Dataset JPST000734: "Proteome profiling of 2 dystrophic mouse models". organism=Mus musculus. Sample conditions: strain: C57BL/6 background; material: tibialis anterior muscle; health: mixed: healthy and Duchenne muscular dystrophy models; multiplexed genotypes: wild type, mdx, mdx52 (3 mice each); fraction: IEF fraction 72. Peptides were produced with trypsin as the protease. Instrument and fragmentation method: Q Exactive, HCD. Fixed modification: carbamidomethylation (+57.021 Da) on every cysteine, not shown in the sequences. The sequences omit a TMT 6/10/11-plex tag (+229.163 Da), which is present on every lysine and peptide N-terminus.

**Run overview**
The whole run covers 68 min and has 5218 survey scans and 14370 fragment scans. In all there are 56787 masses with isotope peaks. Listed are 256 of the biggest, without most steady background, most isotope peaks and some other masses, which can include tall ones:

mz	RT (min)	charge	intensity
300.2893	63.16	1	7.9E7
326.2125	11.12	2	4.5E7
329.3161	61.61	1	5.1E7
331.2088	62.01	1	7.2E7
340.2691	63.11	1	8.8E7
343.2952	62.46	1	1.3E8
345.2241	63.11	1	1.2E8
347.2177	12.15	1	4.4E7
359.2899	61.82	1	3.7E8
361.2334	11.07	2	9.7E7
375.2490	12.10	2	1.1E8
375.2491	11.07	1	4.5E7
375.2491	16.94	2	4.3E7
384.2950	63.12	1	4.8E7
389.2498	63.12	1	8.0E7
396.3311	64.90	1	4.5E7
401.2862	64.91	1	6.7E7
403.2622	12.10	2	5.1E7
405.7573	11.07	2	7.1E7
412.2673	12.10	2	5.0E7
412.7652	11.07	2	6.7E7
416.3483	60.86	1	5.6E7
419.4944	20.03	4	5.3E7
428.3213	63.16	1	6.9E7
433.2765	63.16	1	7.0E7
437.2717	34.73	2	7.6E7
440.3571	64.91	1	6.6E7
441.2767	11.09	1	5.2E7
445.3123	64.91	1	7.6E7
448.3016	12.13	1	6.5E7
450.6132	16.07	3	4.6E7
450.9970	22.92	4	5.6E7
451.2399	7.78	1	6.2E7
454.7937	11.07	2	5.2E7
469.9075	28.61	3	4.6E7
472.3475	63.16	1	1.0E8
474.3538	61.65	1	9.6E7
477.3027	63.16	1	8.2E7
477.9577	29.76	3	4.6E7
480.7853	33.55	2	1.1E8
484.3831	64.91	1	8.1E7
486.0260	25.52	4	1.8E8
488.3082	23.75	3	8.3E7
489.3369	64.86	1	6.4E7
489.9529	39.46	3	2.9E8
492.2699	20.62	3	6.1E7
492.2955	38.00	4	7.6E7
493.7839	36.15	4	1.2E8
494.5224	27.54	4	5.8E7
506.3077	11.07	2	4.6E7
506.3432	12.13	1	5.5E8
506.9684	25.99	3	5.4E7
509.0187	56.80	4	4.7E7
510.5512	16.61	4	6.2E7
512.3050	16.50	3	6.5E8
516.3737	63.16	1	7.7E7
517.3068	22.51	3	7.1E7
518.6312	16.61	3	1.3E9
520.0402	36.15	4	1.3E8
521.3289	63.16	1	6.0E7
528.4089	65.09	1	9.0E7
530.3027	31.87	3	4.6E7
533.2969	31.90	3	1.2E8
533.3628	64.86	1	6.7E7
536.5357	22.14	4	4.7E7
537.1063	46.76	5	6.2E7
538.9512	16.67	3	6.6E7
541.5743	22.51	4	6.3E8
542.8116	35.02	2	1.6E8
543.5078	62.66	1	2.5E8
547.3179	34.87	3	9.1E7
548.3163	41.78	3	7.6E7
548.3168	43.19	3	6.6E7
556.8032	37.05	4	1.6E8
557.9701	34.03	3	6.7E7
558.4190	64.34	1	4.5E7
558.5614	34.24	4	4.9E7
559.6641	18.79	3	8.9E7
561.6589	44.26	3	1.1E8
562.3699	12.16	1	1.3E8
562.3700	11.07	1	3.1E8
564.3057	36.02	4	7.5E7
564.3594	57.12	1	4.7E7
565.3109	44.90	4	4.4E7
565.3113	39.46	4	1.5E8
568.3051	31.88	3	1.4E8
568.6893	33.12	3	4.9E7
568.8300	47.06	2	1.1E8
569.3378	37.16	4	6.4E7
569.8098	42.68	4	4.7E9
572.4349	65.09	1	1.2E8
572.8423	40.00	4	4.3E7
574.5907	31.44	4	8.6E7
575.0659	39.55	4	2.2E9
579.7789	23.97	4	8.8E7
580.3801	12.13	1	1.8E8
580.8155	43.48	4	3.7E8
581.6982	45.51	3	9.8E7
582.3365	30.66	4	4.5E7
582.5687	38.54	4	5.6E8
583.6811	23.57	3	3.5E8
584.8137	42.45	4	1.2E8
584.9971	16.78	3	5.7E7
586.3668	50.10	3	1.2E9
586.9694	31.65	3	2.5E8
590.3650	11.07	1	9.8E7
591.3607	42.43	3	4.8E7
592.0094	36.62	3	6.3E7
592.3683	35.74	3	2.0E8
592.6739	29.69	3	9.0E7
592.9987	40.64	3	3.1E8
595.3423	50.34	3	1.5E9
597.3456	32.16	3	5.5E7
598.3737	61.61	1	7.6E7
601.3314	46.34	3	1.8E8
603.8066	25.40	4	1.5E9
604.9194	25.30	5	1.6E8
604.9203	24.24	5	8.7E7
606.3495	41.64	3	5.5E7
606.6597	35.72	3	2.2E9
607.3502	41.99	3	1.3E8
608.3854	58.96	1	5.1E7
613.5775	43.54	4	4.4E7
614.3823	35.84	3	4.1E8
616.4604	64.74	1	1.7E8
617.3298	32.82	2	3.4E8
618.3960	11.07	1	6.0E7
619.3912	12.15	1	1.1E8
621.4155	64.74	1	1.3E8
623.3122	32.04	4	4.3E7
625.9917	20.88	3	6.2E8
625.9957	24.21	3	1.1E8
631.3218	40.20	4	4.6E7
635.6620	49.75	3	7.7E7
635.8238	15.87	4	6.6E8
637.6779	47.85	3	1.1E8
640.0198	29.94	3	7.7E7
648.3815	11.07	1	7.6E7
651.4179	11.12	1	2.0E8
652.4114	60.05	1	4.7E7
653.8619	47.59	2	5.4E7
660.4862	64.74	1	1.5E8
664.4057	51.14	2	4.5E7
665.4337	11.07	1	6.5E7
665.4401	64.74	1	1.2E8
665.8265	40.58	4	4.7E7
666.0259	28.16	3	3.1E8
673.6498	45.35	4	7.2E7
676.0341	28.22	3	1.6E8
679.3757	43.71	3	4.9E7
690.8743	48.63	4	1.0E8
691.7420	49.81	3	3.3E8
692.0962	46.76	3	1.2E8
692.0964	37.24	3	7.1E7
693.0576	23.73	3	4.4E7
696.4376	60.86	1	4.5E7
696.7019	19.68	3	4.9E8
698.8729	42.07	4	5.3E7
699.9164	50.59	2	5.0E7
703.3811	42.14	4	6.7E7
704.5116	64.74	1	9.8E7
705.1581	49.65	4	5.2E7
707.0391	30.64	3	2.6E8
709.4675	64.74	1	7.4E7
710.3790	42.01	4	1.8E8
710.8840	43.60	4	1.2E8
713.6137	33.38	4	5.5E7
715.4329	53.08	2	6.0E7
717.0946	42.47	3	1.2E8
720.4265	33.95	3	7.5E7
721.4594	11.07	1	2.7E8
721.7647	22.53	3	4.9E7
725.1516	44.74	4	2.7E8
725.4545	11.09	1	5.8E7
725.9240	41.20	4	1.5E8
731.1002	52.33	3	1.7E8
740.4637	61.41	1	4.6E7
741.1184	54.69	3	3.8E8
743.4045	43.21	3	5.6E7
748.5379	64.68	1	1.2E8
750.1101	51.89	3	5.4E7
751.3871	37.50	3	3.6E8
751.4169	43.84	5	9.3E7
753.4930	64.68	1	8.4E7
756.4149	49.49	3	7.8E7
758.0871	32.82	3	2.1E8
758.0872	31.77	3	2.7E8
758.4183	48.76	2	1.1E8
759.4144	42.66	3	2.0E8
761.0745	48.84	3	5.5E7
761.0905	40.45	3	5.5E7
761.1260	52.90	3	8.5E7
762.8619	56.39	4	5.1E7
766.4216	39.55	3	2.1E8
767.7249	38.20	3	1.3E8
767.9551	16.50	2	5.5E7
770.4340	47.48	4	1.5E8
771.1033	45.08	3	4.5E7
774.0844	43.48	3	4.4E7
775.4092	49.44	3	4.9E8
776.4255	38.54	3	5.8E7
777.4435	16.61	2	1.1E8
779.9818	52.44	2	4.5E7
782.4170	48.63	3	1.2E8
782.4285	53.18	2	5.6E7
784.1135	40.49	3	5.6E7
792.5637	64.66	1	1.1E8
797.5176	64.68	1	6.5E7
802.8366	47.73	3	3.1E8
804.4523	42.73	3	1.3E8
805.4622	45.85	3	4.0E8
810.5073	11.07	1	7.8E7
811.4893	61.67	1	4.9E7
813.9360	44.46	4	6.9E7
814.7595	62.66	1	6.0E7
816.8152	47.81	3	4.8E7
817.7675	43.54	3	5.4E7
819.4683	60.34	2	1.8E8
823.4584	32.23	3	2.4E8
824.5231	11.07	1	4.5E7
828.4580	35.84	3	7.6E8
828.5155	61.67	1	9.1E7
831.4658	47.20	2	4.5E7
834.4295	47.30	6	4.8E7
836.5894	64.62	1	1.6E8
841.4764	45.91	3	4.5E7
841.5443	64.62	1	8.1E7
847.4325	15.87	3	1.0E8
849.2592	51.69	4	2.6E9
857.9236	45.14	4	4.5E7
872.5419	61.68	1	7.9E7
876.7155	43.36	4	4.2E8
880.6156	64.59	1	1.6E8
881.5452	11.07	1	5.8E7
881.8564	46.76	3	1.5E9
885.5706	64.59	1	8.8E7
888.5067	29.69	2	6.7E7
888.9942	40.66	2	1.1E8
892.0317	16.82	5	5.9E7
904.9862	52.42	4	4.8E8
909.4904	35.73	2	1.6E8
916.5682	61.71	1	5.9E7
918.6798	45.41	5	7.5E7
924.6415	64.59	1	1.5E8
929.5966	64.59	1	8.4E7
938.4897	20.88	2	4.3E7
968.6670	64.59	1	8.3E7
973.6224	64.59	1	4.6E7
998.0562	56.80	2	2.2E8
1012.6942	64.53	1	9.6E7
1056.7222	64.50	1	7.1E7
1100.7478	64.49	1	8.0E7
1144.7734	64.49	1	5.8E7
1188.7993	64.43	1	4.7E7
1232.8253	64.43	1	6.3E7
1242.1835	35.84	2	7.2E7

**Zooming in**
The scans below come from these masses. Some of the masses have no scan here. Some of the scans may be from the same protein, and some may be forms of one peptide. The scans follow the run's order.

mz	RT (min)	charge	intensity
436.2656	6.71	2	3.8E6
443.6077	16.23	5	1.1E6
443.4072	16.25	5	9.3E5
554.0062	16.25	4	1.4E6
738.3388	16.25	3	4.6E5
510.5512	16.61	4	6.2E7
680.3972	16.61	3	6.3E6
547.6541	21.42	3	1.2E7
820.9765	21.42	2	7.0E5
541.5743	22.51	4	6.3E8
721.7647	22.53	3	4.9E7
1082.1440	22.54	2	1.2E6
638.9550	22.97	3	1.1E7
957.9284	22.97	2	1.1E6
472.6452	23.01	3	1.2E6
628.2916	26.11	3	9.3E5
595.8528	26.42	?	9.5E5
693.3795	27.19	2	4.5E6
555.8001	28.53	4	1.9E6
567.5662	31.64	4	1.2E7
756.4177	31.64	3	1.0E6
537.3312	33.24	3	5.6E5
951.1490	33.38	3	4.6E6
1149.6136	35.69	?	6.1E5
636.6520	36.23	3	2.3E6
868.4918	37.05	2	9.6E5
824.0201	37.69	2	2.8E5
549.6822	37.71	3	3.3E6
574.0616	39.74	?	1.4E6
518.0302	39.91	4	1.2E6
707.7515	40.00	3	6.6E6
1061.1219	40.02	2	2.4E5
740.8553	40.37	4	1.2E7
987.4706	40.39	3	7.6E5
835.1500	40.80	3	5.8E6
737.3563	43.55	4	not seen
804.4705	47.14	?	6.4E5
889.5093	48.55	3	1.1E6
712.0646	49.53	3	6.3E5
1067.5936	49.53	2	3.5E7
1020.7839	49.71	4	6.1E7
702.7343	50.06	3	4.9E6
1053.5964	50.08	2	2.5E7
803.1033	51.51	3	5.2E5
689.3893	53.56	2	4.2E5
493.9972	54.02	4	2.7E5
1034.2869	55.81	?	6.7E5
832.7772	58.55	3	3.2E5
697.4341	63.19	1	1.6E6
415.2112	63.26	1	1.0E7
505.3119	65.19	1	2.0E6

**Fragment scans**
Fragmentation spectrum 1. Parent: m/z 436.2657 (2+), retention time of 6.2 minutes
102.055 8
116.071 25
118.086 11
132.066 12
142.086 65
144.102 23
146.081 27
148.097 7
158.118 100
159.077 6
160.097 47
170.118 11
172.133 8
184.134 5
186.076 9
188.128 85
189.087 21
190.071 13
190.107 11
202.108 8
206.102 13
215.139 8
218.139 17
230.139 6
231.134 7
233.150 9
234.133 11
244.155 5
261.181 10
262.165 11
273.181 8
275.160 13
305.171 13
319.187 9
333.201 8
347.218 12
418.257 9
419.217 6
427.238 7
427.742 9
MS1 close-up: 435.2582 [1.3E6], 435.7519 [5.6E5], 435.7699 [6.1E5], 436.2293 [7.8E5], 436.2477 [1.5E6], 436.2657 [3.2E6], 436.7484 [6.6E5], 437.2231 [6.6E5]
Best candidate: unknown

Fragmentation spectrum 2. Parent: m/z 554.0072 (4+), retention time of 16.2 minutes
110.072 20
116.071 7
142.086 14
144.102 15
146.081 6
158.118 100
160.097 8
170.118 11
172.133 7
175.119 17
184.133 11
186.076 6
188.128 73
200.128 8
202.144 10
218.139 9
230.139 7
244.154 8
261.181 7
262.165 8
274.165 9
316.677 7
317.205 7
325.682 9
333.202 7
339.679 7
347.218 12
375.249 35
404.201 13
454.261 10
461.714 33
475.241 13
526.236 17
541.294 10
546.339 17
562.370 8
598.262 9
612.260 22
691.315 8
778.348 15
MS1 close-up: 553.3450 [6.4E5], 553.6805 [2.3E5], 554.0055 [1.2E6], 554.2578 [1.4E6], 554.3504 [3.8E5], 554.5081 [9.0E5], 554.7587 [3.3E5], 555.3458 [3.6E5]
Best candidate: SHSHEDEDGIVSSEYHR - confident
Source protein: Histidine rich calcium binding protein (Hrc, G5E8J6)
Labelled peaks:
- 175.12: y(1)
- 475.24: y(3)
- 691.32: y(5)
- 778.35: y(6)
- 317.21: b(1)
- 454.26: b(2)
- 541.29: b(3)
- 339.68: b(4)^2+
- 404.20: b(5)^2+
- 461.71: b(6)^2+
- 526.24: b(7)^2+
- 612.26: b(9)^2+
- 110.07: immonium H

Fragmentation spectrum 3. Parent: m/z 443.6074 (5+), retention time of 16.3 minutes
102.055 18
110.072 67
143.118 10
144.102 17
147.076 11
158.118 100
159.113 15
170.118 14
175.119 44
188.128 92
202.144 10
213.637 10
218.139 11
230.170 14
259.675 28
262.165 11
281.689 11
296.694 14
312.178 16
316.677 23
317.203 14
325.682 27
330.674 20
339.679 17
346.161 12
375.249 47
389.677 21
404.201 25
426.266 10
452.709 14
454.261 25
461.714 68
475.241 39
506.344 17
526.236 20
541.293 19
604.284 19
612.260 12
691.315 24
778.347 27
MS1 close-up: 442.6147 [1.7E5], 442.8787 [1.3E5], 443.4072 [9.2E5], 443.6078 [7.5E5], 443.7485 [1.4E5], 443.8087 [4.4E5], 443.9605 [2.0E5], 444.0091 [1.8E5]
Best candidate: SHSHEDEDGIVSSEYHR via the M+1 peak - confident
Source protein: Histidine rich calcium binding protein (Hrc, G5E8J6)
Labelled peaks:
- 175.12: y(1)
- 312.18: y(2)
- 475.24: y(3)
- 604.28: y(4)
- 691.32: y(5)
- 346.16: y(5)^2+
- 778.35: y(6)
- 389.68: y(6)^2+
- 317.20: b(1)
- 454.26: b(2)
- 541.29: b(3)
- 339.68: b(4)^2+
- 404.20: b(5)^2+
- 461.71: b(6)^2+
- 526.24: b(7)^2+
- 612.26: b(9)^2+
- 330.67: b(4)-18^2+
- 452.71: b(6)-18^2+
- 426.27: a(2)
- 102.06: immonium E
- 110.07: immonium H
- 230.17: cleaved tag

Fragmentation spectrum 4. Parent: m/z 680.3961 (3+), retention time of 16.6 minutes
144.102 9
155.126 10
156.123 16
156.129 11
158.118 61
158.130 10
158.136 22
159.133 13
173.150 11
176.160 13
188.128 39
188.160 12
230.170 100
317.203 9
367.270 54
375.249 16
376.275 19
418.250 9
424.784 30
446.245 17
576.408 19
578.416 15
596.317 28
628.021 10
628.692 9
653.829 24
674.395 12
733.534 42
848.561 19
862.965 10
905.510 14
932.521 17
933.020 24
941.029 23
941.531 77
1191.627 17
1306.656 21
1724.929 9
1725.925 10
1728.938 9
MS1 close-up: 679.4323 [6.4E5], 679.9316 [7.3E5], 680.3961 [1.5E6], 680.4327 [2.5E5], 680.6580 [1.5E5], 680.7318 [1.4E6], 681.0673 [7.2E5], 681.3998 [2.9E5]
Best candidate: SESGKEDDKK - probable
Source protein: Translocation protein SEC62 (Sec62, Q8BU14)
Labelled peaks:
- 376.28: y(1)
- 733.53: y(2)
- 367.27: y(2)^2+
- 848.56: y(3)
- 424.78: y(3)^2+
- 317.20: b(1)
- 446.25: b(2)
- 1191.63: b(7)
- 596.32: b(7)^2+
- 1306.66: b(8)
- 653.83: b(8)^2+
- 418.25: a(2)
- 674.40: prec-18^3+
- 230.17: cleaved tag

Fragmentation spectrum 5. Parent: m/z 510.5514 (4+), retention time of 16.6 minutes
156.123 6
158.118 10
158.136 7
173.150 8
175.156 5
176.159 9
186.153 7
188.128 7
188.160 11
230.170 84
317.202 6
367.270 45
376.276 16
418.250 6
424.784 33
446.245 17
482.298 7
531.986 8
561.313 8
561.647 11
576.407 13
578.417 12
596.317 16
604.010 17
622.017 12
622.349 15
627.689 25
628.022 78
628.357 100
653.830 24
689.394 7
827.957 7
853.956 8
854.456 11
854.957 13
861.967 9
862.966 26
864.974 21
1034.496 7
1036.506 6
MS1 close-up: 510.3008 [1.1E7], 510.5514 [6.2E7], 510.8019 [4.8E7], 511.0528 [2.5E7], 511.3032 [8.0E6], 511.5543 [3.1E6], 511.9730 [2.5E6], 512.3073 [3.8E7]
Same neutral mass as scan 4, at another charge and at about the same time. The peaks in common include scan 4's b(1), b(2), b(7)^2+, b(8)^2+, y(1), y(2)^2+ and y(3)^2+.
Best candidate: SESGKEDDKK - confident
Source protein: Translocation protein SEC62 (Sec62, Q8BU14)
Labelled peaks:
- 376.28: y(1)
- 367.27: y(2)^2+
- 424.78: y(3)^2+
- 482.30: y(4)^2+
- 531.99: y(8)^3+
- 317.20: b(1)
- 446.25: b(2)
- 596.32: b(7)^2+
- 653.83: b(8)^2+
- 418.25: a(2)
- 230.17: cleaved tag

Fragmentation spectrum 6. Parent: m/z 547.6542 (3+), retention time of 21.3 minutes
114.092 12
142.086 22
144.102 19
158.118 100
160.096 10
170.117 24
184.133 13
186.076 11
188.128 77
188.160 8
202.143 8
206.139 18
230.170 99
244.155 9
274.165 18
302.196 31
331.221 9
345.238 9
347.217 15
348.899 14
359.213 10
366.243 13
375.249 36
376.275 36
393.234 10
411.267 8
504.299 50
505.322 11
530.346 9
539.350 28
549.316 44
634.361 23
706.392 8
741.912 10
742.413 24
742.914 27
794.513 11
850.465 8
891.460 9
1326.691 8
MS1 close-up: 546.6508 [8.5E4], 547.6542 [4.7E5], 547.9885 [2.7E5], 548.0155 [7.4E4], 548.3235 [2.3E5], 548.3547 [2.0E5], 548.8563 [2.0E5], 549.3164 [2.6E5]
Best candidate: YKAADEEK - confident
Source protein: Haloacid dehalogenase-like hydrolase domain-containing protein 2 (Hdhd2, Q3UGR5)
Labelled peaks:
- 376.28: y(1)
- 505.32: y(2)
- 634.36: y(3)
- 891.46: y(6)
- 393.23: b(1)
- 411.27: b(3)^2+
- 504.30: b(5)^2+
- 244.16: y(2)-18^2+
- 230.17: cleaved tag

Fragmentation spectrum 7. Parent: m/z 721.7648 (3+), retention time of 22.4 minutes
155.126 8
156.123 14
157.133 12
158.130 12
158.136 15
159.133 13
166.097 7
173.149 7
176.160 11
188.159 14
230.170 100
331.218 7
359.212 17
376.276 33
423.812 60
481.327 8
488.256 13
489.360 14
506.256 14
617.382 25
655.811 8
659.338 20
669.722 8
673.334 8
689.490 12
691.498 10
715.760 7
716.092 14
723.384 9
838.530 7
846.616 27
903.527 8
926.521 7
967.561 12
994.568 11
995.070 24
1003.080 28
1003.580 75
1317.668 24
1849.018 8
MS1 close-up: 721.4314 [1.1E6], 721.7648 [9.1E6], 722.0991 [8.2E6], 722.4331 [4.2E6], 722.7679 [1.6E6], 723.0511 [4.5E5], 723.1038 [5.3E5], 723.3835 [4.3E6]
Best candidate: EENKGGEDKLK - confident
Source protein: 14-3-3 protein epsilon (Ywhae, P62259)
Labelled peaks:
- 376.28: y(1)
- 489.36: y(2)
- 846.62: y(3)
- 423.81: y(3)^2+
- 481.33: y(4)^2+
- 359.21: b(1)
- 488.26: b(2)
- 1317.67: b(8)
- 659.34: b(8)^2+
- 331.22: a(1)
- 715.76: prec-18^3+
- 716.09: prec-17^3+
- 230.17: cleaved tag

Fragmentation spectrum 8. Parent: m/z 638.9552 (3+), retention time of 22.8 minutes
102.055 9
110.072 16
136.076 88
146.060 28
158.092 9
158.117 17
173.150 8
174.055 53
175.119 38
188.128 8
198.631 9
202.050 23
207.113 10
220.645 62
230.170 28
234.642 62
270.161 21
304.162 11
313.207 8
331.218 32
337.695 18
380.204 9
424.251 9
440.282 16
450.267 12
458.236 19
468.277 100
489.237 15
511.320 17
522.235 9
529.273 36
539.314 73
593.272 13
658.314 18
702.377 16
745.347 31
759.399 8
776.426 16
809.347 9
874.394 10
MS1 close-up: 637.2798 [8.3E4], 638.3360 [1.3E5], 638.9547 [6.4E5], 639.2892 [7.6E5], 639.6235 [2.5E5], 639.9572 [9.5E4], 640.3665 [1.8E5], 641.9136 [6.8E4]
Best candidate: THAYGW[Dioxidation]ESEAAM[Oxidation]ER - probable
Source protein: Cysteine desulfurase (Nfs1, Q9Z1J3)
Labelled peaks:
- 175.12: y(1)
- 304.16: y(2)
- 522.24: y(4)
- 593.27: y(5)
- 809.35: y(7)
- 331.22: b(1)
- 468.28: b(2)
- 234.64: b(2)^2+
- 539.31: b(3)
- 270.16: b(3)^2+
- 702.38: b(4)
- 759.40: b(5)
- 380.20: b(5)^2+
- 489.24: b(6)^2+
- 158.09: y(1)-17
- 458.24: y(4)-64
- 529.27: y(5)-64
- 658.31: y(6)-64
- 745.35: y(7)-64
- 874.39: y(8)-64
- 450.27: b(2)-18
- 440.28: a(2)
- 511.32: a(3)
- 102.06: immonium E
- 110.07: immonium H
- 136.08: immonium Y
- 230.17: cleaved tag

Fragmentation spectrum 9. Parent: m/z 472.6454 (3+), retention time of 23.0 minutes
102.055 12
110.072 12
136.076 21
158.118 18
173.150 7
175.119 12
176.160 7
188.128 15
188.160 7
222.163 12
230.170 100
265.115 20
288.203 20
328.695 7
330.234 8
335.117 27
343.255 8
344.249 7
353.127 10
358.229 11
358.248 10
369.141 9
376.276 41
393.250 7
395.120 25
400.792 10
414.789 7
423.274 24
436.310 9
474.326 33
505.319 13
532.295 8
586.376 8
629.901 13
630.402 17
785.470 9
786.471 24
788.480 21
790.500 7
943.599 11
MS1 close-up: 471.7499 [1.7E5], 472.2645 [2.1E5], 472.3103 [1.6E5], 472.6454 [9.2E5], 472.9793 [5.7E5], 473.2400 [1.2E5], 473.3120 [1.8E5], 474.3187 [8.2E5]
Best candidate: no reliable match

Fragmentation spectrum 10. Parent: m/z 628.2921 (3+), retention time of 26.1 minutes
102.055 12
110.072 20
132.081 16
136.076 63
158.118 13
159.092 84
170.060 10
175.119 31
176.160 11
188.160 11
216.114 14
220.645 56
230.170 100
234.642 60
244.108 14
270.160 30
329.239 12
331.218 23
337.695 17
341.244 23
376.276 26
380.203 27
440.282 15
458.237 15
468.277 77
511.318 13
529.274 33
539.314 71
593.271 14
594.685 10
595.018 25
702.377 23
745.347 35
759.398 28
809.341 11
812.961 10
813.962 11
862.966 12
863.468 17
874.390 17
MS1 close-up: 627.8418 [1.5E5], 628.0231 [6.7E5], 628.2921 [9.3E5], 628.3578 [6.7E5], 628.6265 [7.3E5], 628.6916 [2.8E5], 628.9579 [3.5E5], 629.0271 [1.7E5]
Relative to scan 8, this peptide measures about 31.99 Da lighter. Shared peaks include that scan's b(3), b(3)^2+, b(4), b(5), b(5)^2+, y(1), y(5) and y(7).
Best candidate: THAYGWESEAAM[Oxidation]ER - confident
Source protein: Cysteine desulfurase (Nfs1, Q9Z1J3)
Labelled peaks:
- 175.12: y(1)
- 593.27: y(5)
- 809.34: y(7)
- 331.22: b(1)
- 468.28: b(2)
- 234.64: b(2)^2+
- 539.31: b(3)
- 270.16: b(3)^2+
- 702.38: b(4)
- 759.40: b(5)
- 380.20: b(5)^2+
- 458.24: y(4)-64
- 529.27: y(5)-64
- 745.35: y(7)-64
- 874.39: y(8)-64
- 440.28: a(2)
- 511.32: a(3)
- 216.11: GW-28 internal
- 244.11: GW internal
- 102.06: immonium E
- 110.07: immonium H
- 136.08: immonium Y
- 159.09: immonium W
- 230.17: cleaved tag

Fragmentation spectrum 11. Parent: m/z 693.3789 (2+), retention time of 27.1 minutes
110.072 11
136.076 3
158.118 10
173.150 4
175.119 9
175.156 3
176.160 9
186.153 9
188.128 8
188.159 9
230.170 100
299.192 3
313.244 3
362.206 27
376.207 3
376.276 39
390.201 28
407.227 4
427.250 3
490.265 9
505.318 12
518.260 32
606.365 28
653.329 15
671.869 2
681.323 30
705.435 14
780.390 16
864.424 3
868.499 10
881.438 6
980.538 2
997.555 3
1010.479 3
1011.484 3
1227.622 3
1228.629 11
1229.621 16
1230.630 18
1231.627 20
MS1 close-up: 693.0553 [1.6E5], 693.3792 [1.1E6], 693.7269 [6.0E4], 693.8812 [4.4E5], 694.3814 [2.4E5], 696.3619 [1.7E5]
Best candidate: CQYVTEK - confident
Source protein: Fructose-bisphosphate aldolase A (Aldoa, P05064) (or a close relative)
Labelled peaks:
- 376.28: y(1)
- 505.32: y(2)
- 606.37: y(3)
- 705.44: y(4)
- 868.50: y(5)
- 390.20: b(1)
- 518.26: b(2)
- 681.32: b(3)
- 780.39: b(4)
- 881.44: b(5)
- 1010.48: b(6)
- 362.21: a(1)
- 490.27: a(2)
- 653.33: a(3)
- 136.08: immonium Y
- 230.17: cleaved tag
- 1011.48: b(6) isotope

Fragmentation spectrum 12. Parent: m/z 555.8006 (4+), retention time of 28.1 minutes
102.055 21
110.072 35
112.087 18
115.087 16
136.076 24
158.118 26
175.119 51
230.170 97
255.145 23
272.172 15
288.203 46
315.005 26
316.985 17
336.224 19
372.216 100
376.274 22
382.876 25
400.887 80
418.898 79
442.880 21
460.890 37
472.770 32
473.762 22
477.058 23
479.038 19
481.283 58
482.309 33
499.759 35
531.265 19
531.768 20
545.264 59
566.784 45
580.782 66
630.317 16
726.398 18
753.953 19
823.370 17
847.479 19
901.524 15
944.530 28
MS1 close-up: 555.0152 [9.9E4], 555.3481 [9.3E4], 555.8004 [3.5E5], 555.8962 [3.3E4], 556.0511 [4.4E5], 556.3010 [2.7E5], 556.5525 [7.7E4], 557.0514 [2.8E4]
Best candidate: LREDEGCAVPPERPLPR - probable
Source protein: Potassium voltage-gated channel subfamily A member 7 (Kcna7, Q17ST2)
Labelled peaks:
- 175.12: y(1)
- 272.17: y(2)
- 482.31: y(4)
- 481.28: y(8)^2+
- 372.22: b(4)^2+
- 545.26: b(7)^2+
- 580.78: b(8)^2+
- 630.32: b(9)^2+
- 255.15: y(2)-17
- 847.48: y(7)-17
- 944.53: y(8)-17
- 472.77: y(8)-17^2+
- 726.40: b(4)-17
- 102.06: immonium E
- 112.09: immonium R-17
- 230.17: cleaved tag

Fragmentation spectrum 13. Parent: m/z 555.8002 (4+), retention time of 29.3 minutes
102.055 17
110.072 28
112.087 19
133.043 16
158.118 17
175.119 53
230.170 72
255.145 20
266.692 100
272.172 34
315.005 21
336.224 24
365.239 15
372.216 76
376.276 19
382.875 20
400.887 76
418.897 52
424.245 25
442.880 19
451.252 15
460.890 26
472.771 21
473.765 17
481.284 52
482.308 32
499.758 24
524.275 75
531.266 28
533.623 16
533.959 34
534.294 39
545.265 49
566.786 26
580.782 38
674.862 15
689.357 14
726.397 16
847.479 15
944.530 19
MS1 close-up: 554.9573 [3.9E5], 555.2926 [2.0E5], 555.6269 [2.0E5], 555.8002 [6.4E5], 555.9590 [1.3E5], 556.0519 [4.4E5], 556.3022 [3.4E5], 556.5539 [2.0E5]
Same precursor as scan 12. The peaks in common include that scan's b(4)^2+, b(7)^2+, b(8)^2+, y(1), y(2), y(4) and y(8)^2+.
Best candidate: LREDEGCAVPPERPLPR - confident
Source protein: Potassium voltage-gated channel subfamily A member 7 (Kcna7, Q17ST2)
Labelled peaks:
- 175.12: y(1)
- 272.17: y(2)
- 482.31: y(4)
- 481.28: y(8)^2+
- 674.86: y(12)^2+
- 372.22: b(4)^2+
- 545.27: b(7)^2+
- 580.78: b(8)^2+
- 255.15: y(2)-17
- 847.48: y(7)-17
- 424.25: y(7)-17^2+
- 944.53: y(8)-17
- 472.77: y(8)-17^2+
- 726.40: b(4)-17
- 102.06: immonium E
- 112.09: immonium R-17
- 133.04: immonium C(cam)
- 230.17: cleaved tag

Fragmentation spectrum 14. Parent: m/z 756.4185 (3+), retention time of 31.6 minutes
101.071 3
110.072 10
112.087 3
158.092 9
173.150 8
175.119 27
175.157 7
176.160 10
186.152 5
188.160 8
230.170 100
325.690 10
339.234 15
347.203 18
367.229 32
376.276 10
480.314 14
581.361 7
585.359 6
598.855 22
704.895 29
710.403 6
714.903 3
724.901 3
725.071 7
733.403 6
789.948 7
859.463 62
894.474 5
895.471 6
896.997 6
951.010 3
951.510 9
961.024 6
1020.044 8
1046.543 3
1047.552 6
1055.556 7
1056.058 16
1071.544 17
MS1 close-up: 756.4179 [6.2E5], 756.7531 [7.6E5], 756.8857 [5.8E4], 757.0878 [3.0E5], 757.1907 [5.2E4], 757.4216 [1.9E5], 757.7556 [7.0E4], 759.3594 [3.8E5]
Best candidate: HLTEEKPDGLVNEATR - confident
Source protein: Zinc-regulated GTPase metalloprotein activator 1 (Zng1, Q8VEH6)
Labelled peaks:
- 175.12: y(1)
- 347.20: y(3)
- 859.46: y(8)
- 1071.54: y(10)
- 714.90: y(11)^2+
- 894.47: y(14)^2+
- 951.01: y(15)^2+
- 367.23: b(1)
- 480.31: b(2)
- 581.36: b(3)
- 710.40: b(4)
- 598.86: b(6)^2+
- 704.90: b(8)^2+
- 733.40: b(9)^2+
- 789.95: b(10)^2+
- 961.02: b(13)^2+
- 158.09: y(1)-17
- 339.23: a(1)
- 110.07: immonium H
- 112.09: immonium R-17
- 230.17: cleaved tag

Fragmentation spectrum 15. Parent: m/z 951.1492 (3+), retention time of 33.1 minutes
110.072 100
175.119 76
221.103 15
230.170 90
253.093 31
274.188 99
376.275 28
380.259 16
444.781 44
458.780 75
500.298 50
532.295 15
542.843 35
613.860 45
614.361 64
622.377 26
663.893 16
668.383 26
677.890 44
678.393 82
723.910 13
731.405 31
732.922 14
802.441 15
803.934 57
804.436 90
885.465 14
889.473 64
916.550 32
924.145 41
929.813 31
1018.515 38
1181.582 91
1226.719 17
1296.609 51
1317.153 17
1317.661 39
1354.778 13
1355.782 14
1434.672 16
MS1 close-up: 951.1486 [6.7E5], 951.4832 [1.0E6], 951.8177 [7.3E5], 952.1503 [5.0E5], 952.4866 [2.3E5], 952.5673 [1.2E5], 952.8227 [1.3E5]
Best candidate: GKE[Methyl]EM[Oxidation]LNQHDYESASLQEVR - possible; or GKEE[Methyl]M[Oxidation]LNQHDYESASLQEVR - possible
The peaks do not settle the modification site.
Source protein: Alpha-actinin-3 (Actn3, O88990)
Labelled peaks, taking the likeliest candidate:
- 175.12: y(1)
- 274.19: y(2)
- 731.41: y(6)
- 802.44: y(7)
- 889.47: y(8)
- 1018.52: y(9)
- 1181.58: y(10)
- 1296.61: y(11)
- 916.55: b(4)
- 458.78: b(4)^2+
- 532.30: b(5)^2+
- 1226.72: b(7)-64
- 1354.78: b(8)-64
- 929.81: prec-64^3+
- 253.09: HD internal
- 110.07: immonium H
- 230.17: cleaved tag
- 1355.78: b(8)-64 isotope

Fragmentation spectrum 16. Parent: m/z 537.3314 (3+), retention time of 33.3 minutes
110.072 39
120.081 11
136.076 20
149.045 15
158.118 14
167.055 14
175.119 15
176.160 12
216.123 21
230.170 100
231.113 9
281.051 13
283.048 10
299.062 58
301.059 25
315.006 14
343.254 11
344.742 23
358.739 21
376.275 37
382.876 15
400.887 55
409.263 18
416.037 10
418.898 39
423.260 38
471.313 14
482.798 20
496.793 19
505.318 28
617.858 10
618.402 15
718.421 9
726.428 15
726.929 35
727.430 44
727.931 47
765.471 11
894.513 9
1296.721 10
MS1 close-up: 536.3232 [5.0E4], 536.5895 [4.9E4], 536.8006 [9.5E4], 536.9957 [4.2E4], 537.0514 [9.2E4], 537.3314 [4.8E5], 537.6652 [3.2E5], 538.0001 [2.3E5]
Best candidate: KEEFIEK - confident
Source protein: Girdin (Ccdc88a, Q5SNZ0)
Labelled peaks:
- 376.28: y(1)
- 505.32: y(2)
- 618.40: y(3)
- 765.47: y(4)
- 894.51: y(5)
- 358.74: b(2)^2+
- 423.26: b(3)^2+
- 496.79: b(4)^2+
- 617.86: b(6)^2+
- 120.08: immonium F
- 230.17: cleaved tag

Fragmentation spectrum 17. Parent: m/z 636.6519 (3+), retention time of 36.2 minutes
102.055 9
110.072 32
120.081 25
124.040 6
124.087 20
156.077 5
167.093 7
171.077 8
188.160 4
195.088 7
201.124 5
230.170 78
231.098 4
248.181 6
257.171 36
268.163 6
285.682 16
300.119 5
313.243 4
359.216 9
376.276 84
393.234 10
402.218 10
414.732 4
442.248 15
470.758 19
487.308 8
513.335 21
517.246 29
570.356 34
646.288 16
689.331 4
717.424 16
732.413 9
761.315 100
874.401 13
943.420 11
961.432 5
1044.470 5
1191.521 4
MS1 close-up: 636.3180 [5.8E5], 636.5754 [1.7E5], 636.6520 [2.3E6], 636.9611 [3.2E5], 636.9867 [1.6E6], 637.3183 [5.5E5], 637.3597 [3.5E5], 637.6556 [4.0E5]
Best candidate: GDDEDISTEFGHK - confident
Source protein: Histidine rich calcium binding protein (Hrc, G5E8J6)
Labelled peaks:
- 376.28: y(1)
- 513.34: y(2)
- 257.17: y(2)^2+
- 570.36: y(3)
- 285.68: y(3)^2+
- 717.42: y(4)
- 359.22: y(4)^2+
- 402.22: b(2)
- 517.25: b(3)
- 646.29: b(4)
- 761.32: b(5)
- 874.40: b(6)
- 961.43: b(7)
- 1191.52: b(9)
- 414.73: y(5)-18^2+
- 943.42: b(7)-18
- 1044.47: b(8)-18
- 167.09: GH-28 internal
- 195.09: GH internal
- 201.12: IS internal
- 231.10: TE internal
- 102.06: immonium E
- 110.07: immonium H
- 120.08: immonium F
- 230.17: cleaved tag

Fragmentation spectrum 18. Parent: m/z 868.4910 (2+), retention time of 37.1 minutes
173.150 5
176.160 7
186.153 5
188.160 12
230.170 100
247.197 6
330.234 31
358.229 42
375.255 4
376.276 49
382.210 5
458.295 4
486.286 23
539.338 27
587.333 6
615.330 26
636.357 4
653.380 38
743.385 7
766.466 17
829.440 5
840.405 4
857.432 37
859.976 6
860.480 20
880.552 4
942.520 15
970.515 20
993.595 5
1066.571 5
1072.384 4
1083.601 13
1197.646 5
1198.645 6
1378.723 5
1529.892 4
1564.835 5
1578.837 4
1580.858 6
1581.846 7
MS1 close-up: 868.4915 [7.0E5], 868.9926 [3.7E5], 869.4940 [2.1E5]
Best candidate: QQEQNIINYK - confident
Source protein: Alpha-actinin-3 (Actn3, O88990)
Labelled peaks:
- 376.28: y(1)
- 539.34: y(2)
- 653.38: y(3)
- 766.47: y(4)
- 993.60: y(6)
- 358.23: b(1)
- 486.29: b(2)
- 615.33: b(3)
- 743.39: b(4)
- 857.43: b(5)
- 970.52: b(6)
- 1083.60: b(7)
- 1197.65: b(8)
- 636.36: y(3)-17
- 840.41: b(5)-17
- 1066.57: b(7)-17
- 330.23: a(1)
- 458.30: a(2)
- 587.33: a(3)
- 829.44: a(5)
- 942.52: a(6)
- 859.98: prec-17^2+
- 230.17: cleaved tag
- 1198.65: b(8) isotope

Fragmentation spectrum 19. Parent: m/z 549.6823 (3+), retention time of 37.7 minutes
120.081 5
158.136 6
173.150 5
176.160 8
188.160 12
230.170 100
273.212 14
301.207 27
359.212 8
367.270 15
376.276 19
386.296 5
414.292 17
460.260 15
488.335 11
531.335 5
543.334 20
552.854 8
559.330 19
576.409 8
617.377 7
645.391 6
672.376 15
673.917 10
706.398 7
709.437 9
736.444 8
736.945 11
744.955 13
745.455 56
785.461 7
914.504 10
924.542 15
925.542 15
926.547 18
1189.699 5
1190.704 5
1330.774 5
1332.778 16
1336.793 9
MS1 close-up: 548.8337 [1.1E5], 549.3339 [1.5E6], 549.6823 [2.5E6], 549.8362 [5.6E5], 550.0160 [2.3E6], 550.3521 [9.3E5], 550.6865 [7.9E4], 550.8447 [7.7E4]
Best candidate: ALEELEKK - confident
Source protein: Component of Sp100-rs (Csprs, Q99388) (or a close relative)
Labelled peaks:
- 376.28: y(1)
- 367.27: y(2)^2+
- 488.34: y(4)^2+
- 552.85: y(5)^2+
- 617.38: y(6)^2+
- 673.92: y(7)^2+
- 301.21: b(1)
- 414.29: b(2)
- 543.33: b(3)
- 672.38: b(4)
- 785.46: b(5)
- 914.50: b(6)
- 273.21: a(1)
- 386.30: a(2)
- 230.17: cleaved tag

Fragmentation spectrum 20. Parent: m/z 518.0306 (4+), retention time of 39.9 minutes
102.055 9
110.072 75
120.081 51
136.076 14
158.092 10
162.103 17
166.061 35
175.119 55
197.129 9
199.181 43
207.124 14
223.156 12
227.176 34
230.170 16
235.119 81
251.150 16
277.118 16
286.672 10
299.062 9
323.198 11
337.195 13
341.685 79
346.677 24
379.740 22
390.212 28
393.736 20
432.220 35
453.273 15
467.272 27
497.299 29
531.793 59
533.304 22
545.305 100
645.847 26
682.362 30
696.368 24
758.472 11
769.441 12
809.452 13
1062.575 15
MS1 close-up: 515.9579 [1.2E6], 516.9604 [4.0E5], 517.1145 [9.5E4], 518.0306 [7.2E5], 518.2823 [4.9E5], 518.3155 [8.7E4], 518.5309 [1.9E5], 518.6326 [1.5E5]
Best candidate: RGETIFEIDPHLQER - confident
Source protein: Suppressor of fused homolog (Sufu, Q9Z0P7)
Labelled peaks:
- 175.12: y(1)
- 432.22: y(3)
- 545.31: y(4)
- 682.36: y(5)
- 341.69: y(5)^2+
- 390.21: y(6)^2+
- 286.67: b(3)^2+
- 337.20: b(4)^2+
- 393.74: b(5)^2+
- 467.27: b(6)^2+
- 1062.58: b(7)
- 531.79: b(7)^2+
- 645.85: b(9)^2+
- 158.09: y(1)-17
- 769.44: b(5)-17
- 207.12: PH-28 internal
- 223.16: HL-28 internal
- 235.12: PH internal
- 251.15: HL internal
- 277.12: FE internal
- 102.06: immonium E
- 110.07: immonium H
- 120.08: immonium F
- 230.17: cleaved tag

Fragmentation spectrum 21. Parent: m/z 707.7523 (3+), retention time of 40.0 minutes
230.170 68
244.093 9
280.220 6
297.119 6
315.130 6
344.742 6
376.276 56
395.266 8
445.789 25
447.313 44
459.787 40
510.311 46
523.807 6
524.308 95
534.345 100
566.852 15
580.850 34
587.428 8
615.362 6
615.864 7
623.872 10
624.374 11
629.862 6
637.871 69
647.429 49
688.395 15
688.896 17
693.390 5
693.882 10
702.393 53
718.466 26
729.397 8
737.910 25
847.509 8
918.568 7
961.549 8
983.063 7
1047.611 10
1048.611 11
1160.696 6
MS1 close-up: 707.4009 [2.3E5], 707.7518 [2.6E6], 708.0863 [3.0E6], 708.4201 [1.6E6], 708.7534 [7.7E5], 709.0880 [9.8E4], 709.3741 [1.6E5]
Best candidate: KTTEELNEALSAK - confident
Source protein: Protein Hook homolog 3 (Hook3, Q8BUK6)
Labelled peaks:
- 376.28: y(1)
- 447.31: y(2)
- 534.35: y(3)
- 647.43: y(4)
- 718.47: y(5)
- 847.51: y(6)
- 961.55: y(7)
- 587.43: b(1)
- 344.74: b(2)^2+
- 395.27: b(3)^2+
- 918.57: b(4)
- 459.79: b(4)^2+
- 1047.61: b(5)
- 524.31: b(5)^2+
- 1160.70: b(6)
- 580.85: b(6)^2+
- 637.87: b(7)^2+
- 702.39: b(8)^2+
- 737.91: b(9)^2+
- 693.39: b(8)-18^2+
- 693.88: b(8)-17^2+
- 729.40: b(9)-17^2+
- 244.09: NE internal
- 297.12: NEA-18 internal
- 315.13: NEA internal
- 230.17: cleaved tag
- 1048.61: b(5) isotope

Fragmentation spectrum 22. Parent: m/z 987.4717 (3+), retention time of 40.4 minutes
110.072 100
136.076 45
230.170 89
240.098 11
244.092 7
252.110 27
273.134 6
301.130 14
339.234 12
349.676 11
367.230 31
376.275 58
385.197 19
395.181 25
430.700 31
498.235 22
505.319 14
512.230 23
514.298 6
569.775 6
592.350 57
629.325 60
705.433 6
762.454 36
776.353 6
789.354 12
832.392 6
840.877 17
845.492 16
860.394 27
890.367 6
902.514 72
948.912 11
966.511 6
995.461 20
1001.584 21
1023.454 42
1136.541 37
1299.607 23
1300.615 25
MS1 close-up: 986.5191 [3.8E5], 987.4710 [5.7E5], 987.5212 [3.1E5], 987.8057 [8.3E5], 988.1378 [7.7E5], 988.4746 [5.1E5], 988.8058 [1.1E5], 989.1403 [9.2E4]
Best candidate: HFDCAYLYHNESEVGM[Oxidation]GISEK - confident
Source protein: 1,5-anhydro-D-fructose reductase (Akr1e2, Q9DCT1)
Labelled peaks:
- 376.28: y(1)
- 505.32: y(2)
- 592.35: y(3)
- 705.43: y(4)
- 762.45: y(5)
- 966.51: y(7)
- 367.23: b(1)
- 514.30: b(2)
- 629.33: b(3)
- 789.35: b(4)
- 395.18: b(4)^2+
- 860.39: b(5)
- 430.70: b(5)^2+
- 1023.45: b(6)
- 512.23: b(6)^2+
- 1136.54: b(7)
- 1299.61: b(8)
- 845.49: y(6)-64
- 902.51: y(7)-64
- 1001.58: y(8)-64
- 339.23: a(1)
- 832.39: a(5)
- 995.46: a(6)
- 244.09: NE internal
- 252.11: HN internal
- 273.13: YH-28 internal
- 301.13: YH internal
- 110.07: immonium H
- 136.08: immonium Y
- 230.17: cleaved tag
- 1300.62: b(8) isotope

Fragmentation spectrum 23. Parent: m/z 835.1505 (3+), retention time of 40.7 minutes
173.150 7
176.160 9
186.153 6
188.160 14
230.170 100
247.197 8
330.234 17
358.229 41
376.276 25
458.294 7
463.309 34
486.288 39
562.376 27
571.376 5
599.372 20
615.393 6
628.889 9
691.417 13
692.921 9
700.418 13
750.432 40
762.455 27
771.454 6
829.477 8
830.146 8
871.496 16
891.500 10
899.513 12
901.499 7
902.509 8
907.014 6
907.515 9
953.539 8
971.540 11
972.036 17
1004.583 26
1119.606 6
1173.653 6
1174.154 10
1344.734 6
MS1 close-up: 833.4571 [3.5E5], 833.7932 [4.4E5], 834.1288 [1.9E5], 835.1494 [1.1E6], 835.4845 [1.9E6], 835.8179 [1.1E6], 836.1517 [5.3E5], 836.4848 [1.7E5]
Best candidate: QQITAQKQDLEAEVSK - confident
Source protein: Protein diaphanous homolog 1 (Diaph1, O08808)
Labelled peaks:
- 376.28: y(1)
- 463.31: y(2)
- 562.38: y(3)
- 691.42: y(4)
- 762.46: y(5)
- 891.50: y(6)
- 1004.58: y(7)
- 1119.61: y(8)
- 902.51: y(12)^2+
- 358.23: b(1)
- 486.29: b(2)
- 599.37: b(3)
- 700.42: b(4)
- 771.45: b(5)
- 899.51: b(6)
- 628.89: b(7)^2+
- 692.92: b(8)^2+
- 750.43: b(9)^2+
- 871.50: b(11)^2+
- 907.01: b(12)^2+
- 971.54: b(13)^2+
- 330.23: a(1)
- 458.29: a(2)
- 571.38: a(3)
- 829.48: prec-17^3+
- 230.17: cleaved tag
- 907.52: b(12)^2+ isotope
- 972.04: b(13)^2+ isotope

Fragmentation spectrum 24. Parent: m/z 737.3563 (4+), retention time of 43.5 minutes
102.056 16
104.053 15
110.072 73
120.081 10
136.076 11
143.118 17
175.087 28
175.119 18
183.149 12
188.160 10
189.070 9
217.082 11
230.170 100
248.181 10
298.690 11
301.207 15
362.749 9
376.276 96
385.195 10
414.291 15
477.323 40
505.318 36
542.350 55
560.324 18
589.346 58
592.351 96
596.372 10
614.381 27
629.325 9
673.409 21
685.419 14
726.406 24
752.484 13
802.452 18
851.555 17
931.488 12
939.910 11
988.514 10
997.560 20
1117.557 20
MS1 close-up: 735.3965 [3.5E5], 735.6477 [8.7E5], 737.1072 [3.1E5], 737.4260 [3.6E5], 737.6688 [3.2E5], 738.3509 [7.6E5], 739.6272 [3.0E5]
Best candidate: HFDCAYLYHNESEVGMGISEK via the M+2 peak - possible; or HFDCAYLYHN[Deamidated]ESEVGMGISEK via the M+1 peak - unlikely
The extra dalton could be deamidation or an isotope peak.
Source protein: 1,5-anhydro-D-fructose reductase (Akr1e2, Q9DCT1), if the peptide is right
Labelled peaks, taking the likeliest candidate:
- 376.28: y(1)
- 505.32: y(2)
- 592.35: y(3)
- 629.33: b(3)
- 939.91: b(13)-17^2+
- 102.06: immonium E
- 104.05: immonium M
- 110.07: immonium H
- 120.08: immonium F
- 136.08: immonium Y
- 230.17: cleaved tag

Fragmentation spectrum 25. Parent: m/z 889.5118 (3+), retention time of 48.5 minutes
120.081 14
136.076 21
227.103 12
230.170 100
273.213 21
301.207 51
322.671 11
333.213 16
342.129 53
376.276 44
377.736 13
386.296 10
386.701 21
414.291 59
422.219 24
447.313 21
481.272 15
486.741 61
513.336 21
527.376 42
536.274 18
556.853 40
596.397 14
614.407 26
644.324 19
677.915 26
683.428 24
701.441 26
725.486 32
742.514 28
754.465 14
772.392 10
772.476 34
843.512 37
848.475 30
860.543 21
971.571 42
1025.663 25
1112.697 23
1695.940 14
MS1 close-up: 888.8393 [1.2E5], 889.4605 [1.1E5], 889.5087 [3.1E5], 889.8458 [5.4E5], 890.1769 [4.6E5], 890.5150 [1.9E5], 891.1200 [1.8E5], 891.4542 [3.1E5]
Best candidate: ALLSSAAQPEDLESPSVPLRK - confident
Source protein: Spatacsin (Spg11, Q3UHA3)
Labelled peaks:
- 376.28: y(1)
- 742.51: y(4)
- 1025.66: y(7)
- 513.34: y(7)^2+
- 1112.70: y(8)
- 556.85: y(8)^2+
- 677.92: y(10)^2+
- 1695.94: y(13)
- 848.48: y(13)^2+
- 301.21: b(1)
- 414.29: b(2)
- 527.38: b(3)
- 614.41: b(4)
- 701.44: b(5)
- 772.48: b(6)
- 843.51: b(7)
- 971.57: b(8)
- 725.49: y(4)-17
- 596.40: b(4)-18
- 683.43: b(5)-18
- 754.47: b(6)-18
- 273.21: a(1)
- 386.30: a(2)
- 227.10: PE internal
- 342.13: PED internal
- 230.17: cleaved tag

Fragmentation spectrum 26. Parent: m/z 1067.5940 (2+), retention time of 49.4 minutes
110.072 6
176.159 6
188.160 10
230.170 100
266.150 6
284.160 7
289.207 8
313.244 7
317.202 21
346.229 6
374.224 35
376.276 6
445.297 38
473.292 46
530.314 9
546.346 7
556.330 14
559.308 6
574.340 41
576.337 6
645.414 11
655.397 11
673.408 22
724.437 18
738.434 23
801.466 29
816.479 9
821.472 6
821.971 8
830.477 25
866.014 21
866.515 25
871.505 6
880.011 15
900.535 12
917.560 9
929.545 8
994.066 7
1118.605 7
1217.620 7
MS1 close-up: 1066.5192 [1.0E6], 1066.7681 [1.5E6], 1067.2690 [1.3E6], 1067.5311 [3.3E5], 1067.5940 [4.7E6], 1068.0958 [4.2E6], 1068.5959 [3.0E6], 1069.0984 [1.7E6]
Best candidate: SGVTVQVW[Dioxidation]KPSVVEE - probable
Source protein: Synaptopodin-2 (Synpo2, Q91YE8)
Labelled peaks:
- 317.20: b(1)
- 374.22: b(2)
- 473.29: b(3)
- 574.34: b(4)
- 673.41: b(5)
- 801.47: b(6)
- 900.54: b(7)
- 1118.61: b(8)
- 738.43: b(9)^2+
- 830.48: b(11)^2+
- 880.01: b(12)^2+
- 929.55: b(13)^2+
- 994.07: b(14)^2+
- 1217.62: y(8)-17
- 556.33: b(4)-18
- 655.40: b(5)-18
- 821.47: b(11)-18^2+
- 821.97: b(11)-17^2+
- 871.51: b(12)-17^2+
- 289.21: a(1)
- 346.23: a(2)
- 445.30: a(3)
- 546.35: a(4)
- 645.41: a(5)
- 266.15: PSV-18 internal
- 284.16: PSV internal
- 576.34: W[Dioxidation]K internal
- 230.17: cleaved tag

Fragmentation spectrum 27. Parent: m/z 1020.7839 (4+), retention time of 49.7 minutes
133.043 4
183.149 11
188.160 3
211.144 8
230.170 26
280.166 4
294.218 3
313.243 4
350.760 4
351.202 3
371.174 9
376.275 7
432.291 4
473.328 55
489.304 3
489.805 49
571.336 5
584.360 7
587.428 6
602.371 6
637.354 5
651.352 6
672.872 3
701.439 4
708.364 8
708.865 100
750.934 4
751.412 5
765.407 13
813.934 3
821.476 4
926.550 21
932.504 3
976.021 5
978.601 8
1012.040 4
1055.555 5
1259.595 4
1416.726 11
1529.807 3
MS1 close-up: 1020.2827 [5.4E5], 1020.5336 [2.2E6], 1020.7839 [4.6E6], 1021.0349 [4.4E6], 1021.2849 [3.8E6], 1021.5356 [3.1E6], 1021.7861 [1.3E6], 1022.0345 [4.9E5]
Best candidate: KLYDYCDIPLCASASSFECGKPQVEPK via the M+1 peak - confident
Source protein: Plasminogen (Plg, P20918)
Labelled peaks:
- 376.28: y(1)
- 473.33: y(2)
- 602.37: y(3)
- 701.44: y(4)
- 926.55: y(6)
- 750.93: y(9)^2+
- 932.50: y(12)^2+
- 976.02: y(13)^2+
- 587.43: b(1)
- 294.22: b(1)^2+
- 350.76: b(2)^2+
- 432.29: b(3)^2+
- 978.60: b(4)
- 489.81: b(4)^2+
- 571.34: b(5)^2+
- 651.35: b(6)^2+
- 1416.73: b(7)
- 708.87: b(7)^2+
- 1529.81: b(8)
- 765.41: b(8)^2+
- 813.93: b(9)^2+
- 584.36: y(3)-18
- 183.15: IP-28 internal
- 211.14: IP internal
- 371.17: PLC internal
- 133.04: immonium C(cam)
- 230.17: cleaved tag

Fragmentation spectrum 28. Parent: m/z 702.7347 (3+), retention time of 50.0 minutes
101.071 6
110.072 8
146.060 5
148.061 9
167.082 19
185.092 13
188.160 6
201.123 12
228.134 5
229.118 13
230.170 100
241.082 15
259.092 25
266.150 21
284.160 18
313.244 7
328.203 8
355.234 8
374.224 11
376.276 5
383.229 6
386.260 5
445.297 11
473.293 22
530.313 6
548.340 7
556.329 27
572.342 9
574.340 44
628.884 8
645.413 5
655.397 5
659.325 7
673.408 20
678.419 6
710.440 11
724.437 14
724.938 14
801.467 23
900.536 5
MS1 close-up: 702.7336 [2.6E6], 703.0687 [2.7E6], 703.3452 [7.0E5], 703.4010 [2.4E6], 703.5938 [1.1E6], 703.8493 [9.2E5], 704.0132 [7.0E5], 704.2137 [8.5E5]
Compared with scan 26, this peptide measures about 27.99 Da lighter. Shared peaks include scan 26's b(2), b(3), b(4), b(5), b(6) and b(7). Shifted by that mass, divided by the ion's charge: scan 26's b(9)^2+ to 724.44.
Best candidate: SGVTVQVW[Trp->Kynurenin]KPSVVEE - probable
Source protein: Synaptopodin-2 (Synpo2, Q91YE8)
Labelled peaks:
- 148.06: y(1)
- 659.33: y(6)
- 374.22: b(2)
- 473.29: b(3)
- 574.34: b(4)
- 673.41: b(5)
- 801.47: b(6)
- 900.54: b(7)
- 724.44: b(9)^2+
- 259.09: y(2)-18
- 556.33: b(4)-18
- 655.40: b(5)-18
- 445.30: a(3)
- 645.41: a(5)
- 266.15: PSV-18 internal
- 284.16: PSV internal
- 383.23: PSVV internal
- 101.07: immonium Q
- 230.17: cleaved tag
- 724.94: b(9)^2+ isotope

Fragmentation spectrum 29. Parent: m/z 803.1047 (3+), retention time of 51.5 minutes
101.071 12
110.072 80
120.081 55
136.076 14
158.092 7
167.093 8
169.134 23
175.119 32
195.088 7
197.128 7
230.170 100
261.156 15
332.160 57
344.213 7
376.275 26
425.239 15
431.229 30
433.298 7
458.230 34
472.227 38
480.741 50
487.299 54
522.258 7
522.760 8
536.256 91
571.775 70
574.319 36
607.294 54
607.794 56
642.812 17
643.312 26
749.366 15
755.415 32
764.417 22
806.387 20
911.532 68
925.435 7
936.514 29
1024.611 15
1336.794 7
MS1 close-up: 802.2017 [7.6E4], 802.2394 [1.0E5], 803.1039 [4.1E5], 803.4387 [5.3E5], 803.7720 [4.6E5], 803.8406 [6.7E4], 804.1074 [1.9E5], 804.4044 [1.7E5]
Best candidate: NYP[Oxidation]EGHQAAAVLPVLDLAQR - likely
Source protein: NADH dehydrogenase [ubiquinone] flavoprotein 2, mitochondrial (Ndufv2, Q9D6J6), if the peptide is right
Labelled peaks:
- 175.12: y(1)
- 487.30: y(4)
- 911.53: y(8)
- 1024.61: y(9)
- 1336.79: y(13)
- 344.21: b(1)
- 749.37: b(4)
- 806.39: b(5)
- 472.23: b(6)^2+
- 536.26: b(7)^2+
- 571.78: b(8)^2+
- 607.29: b(9)^2+
- 642.81: b(10)^2+
- 158.09: y(1)-17
- 925.44: b(6)-18
- 167.09: GH-28 internal
- 169.13: PV-28 internal
- 195.09: GH internal
- 197.13: PV internal
- 425.24: PVLD internal
- 101.07: immonium Q
- 110.07: immonium H
- 136.08: immonium Y
- 230.17: cleaved tag
- 607.79: b(9)^2+ isotope

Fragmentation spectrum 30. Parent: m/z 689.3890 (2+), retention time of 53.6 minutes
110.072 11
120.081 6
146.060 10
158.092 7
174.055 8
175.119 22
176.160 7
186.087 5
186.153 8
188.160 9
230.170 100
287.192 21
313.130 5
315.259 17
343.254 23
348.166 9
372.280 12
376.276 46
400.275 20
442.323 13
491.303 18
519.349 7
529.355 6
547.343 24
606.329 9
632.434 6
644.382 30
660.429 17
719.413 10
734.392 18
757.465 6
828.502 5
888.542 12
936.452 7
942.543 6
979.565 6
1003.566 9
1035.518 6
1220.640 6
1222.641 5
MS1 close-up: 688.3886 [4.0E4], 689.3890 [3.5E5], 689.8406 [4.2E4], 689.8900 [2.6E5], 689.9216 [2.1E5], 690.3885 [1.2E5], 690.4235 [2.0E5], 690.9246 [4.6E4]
Best candidate: LVSDIANAW[Trp->Kynurenin]R - probable
Source protein: Alpha-actinin-3 (Actn3, O88990)
Labelled peaks:
- 175.12: y(1)
- 734.39: y(6)
- 936.45: y(8)
- 1035.52: y(9)
- 343.25: b(1)
- 442.32: b(2)
- 529.36: b(3)
- 644.38: b(4)
- 757.47: b(5)
- 828.50: b(6)
- 942.54: b(7)
- 158.09: y(1)-17
- 348.17: y(2)-17
- 315.26: a(1)
- 230.17: cleaved tag

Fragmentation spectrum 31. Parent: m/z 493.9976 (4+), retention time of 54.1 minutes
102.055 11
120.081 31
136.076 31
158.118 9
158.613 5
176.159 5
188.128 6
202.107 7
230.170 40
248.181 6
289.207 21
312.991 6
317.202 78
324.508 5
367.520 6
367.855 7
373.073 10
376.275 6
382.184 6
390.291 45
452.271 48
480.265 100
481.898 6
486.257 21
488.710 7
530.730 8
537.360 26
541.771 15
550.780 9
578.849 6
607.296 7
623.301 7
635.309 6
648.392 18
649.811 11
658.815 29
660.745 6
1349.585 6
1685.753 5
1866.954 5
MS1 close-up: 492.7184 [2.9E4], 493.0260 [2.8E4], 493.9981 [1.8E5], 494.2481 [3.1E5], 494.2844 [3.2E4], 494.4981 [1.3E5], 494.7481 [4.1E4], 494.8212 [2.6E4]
Best candidate: not identified

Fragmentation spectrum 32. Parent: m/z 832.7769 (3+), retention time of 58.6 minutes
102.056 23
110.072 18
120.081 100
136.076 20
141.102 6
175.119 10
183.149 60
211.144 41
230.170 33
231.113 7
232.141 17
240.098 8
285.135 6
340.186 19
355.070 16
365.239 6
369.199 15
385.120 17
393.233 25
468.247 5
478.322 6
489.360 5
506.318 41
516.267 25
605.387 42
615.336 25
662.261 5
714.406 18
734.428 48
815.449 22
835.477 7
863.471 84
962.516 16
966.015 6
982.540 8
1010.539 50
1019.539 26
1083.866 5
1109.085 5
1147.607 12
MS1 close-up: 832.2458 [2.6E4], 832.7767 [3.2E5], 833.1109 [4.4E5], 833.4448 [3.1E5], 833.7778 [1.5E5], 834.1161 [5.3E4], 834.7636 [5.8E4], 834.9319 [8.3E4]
Best candidate: YLVEEFPLEQGFTVVFHGR - confident
Source protein: 1-phosphatidylinositol 4,5-bisphosphate phosphodiesterase delta-4 (Plcd4, Q8K3R3)
Labelled peaks:
- 175.12: y(1)
- 232.14: y(2)
- 369.20: y(3)
- 516.27: y(4)
- 615.34: y(5)
- 714.41: y(6)
- 815.45: y(7)
- 962.52: y(8)
- 1019.54: y(9)
- 1147.61: y(10)
- 393.23: b(1)
- 506.32: b(2)
- 605.39: b(3)
- 734.43: b(4)
- 863.47: b(5)
- 1010.54: b(6)
- 365.24: a(1)
- 478.32: a(2)
- 835.48: a(5)
- 982.54: a(6)
- 183.15: PL-28 internal
- 211.14: PL internal
- 285.14: FH internal
- 340.19: PLE internal
- 468.25: PLEQ internal
- 102.06: immonium E
- 110.07: immonium H
- 120.08: immonium F
- 136.08: immonium Y
- 230.17: cleaved tag

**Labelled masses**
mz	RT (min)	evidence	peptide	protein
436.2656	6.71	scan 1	unknown	-
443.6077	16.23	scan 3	SHSHEDEDGIVSSEYHR via the M+1 peak	Hrc
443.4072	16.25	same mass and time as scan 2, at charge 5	SHSHEDEDGIVSSEYHR	Hrc
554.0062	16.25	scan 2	SHSHEDEDGIVSSEYHR	Hrc
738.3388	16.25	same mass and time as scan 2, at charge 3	SHSHEDEDGIVSSEYHR	Hrc
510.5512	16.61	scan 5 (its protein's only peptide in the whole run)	SESGKEDDKK	Sec62 (rests on one peptide)
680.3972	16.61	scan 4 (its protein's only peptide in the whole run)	SESGKEDDKK	Sec62 (rests on one peptide)
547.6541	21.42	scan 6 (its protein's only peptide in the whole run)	YKAADEEK	Hdhd2 (rests on one peptide)
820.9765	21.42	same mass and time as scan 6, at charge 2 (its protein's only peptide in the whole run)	YKAADEEK	Hdhd2 (rests on one peptide)
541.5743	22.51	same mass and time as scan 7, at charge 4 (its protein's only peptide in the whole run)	EENKGGEDKLK	Ywhae (rests on one peptide)
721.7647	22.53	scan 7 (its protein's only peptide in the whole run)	EENKGGEDKLK	Ywhae (rests on one peptide)
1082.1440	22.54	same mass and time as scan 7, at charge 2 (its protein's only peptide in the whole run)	EENKGGEDKLK	Ywhae (rests on one peptide)
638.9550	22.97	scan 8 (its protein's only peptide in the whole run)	THAYGW[Dioxidation]ESEAAM[Oxidation]ER	Nfs1 (rests on one peptide)
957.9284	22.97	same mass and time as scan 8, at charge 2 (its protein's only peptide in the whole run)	THAYGW[Dioxidation]ESEAAM[Oxidation]ER	Nfs1 (rests on one peptide)
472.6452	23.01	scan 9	unknown	-
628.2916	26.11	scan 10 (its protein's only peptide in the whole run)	THAYGWESEAAM[Oxidation]ER	Nfs1 (rests on one peptide)
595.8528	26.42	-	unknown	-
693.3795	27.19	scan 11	CQYVTEK	Aldoa (or a close relative)
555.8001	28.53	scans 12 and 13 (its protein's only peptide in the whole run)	LREDEGCAVPPERPLPR	Kcna7 (rests on one peptide)
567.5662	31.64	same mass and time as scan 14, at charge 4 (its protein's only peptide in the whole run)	HLTEEKPDGLVNEATR	Zng1 (rests on one peptide)
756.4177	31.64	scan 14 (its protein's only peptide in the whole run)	HLTEEKPDGLVNEATR	Zng1 (rests on one peptide)
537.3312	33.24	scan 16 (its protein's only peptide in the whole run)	KEEFIEK	Ccdc88a (rests on one peptide)
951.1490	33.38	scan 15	GKE[Methyl]EM[Oxidation]LNQHDYESASLQEVR (site uncertain)	Actn3
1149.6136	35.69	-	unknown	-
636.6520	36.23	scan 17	GDDEDISTEFGHK	Hrc
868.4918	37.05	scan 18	QQEQNIINYK	Actn3
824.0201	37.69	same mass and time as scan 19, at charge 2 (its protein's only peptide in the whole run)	ALEELEKK	Csprs (or a close relative) (rests on one peptide)
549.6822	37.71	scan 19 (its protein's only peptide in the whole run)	ALEELEKK	Csprs (or a close relative) (rests on one peptide)
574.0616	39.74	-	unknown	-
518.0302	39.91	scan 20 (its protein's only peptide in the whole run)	RGETIFEIDPHLQER	Sufu (rests on one peptide)
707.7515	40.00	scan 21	KTTEELNEALSAK	Hook3
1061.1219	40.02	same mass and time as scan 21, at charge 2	KTTEELNEALSAK	Hook3
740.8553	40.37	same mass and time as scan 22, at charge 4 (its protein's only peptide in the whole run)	HFDCAYLYHNESEVGM[Oxidation]GISEK	Akr1e2 (rests on one peptide)
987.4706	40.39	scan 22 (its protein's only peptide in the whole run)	HFDCAYLYHNESEVGM[Oxidation]GISEK	Akr1e2 (rests on one peptide)
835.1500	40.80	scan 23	QQITAQKQDLEAEVSK	Diaph1
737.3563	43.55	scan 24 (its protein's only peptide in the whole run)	HFDCAYLYHNESEVGMGISEK via the M+2 peak (only a guess)	Akr1e2, if the peptide is right (rests on one peptide)
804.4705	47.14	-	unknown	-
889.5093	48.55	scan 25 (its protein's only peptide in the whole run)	ALLSSAAQPEDLESPSVPLRK	Spg11 (rests on one peptide)
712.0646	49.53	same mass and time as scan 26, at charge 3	SGVTVQVW[Dioxidation]KPSVVEE	Synpo2
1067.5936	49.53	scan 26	SGVTVQVW[Dioxidation]KPSVVEE	Synpo2
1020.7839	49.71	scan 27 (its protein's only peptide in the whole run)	KLYDYCDIPLCASASSFECGKPQVEPK via the M+1 peak	Plg (rests on one peptide)
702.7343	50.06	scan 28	SGVTVQVW[Trp->Kynurenin]KPSVVEE	Synpo2
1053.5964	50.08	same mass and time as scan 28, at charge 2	SGVTVQVW[Trp->Kynurenin]KPSVVEE	Synpo2
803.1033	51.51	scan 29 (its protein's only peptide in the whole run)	NYP[Oxidation]EGHQAAAVLPVLDLAQR (uncertain)	Ndufv2, if the peptide is right (rests on one peptide)
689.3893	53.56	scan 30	LVSDIANAW[Trp->Kynurenin]R	Actn3
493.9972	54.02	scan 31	unknown	-
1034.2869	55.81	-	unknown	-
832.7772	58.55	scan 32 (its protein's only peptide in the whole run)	YLVEEFPLEQGFTVVFHGR	Plcd4 (rests on one peptide)
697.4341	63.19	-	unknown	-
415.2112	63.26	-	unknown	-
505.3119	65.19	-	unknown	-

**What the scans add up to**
- Scans 2, 3 and 17: 2 peptides of Histidine rich calcium binding protein (Hrc, G5E8J6). These scans cover residues 139-155 and 468-480 of its 738 residues.
- Scans 15, 18 and 30: 3 peptides of Alpha-actinin-3 (Actn3, O88990). These scans cover residues 373-382, 425-444 and 686-695 of its 900 residues.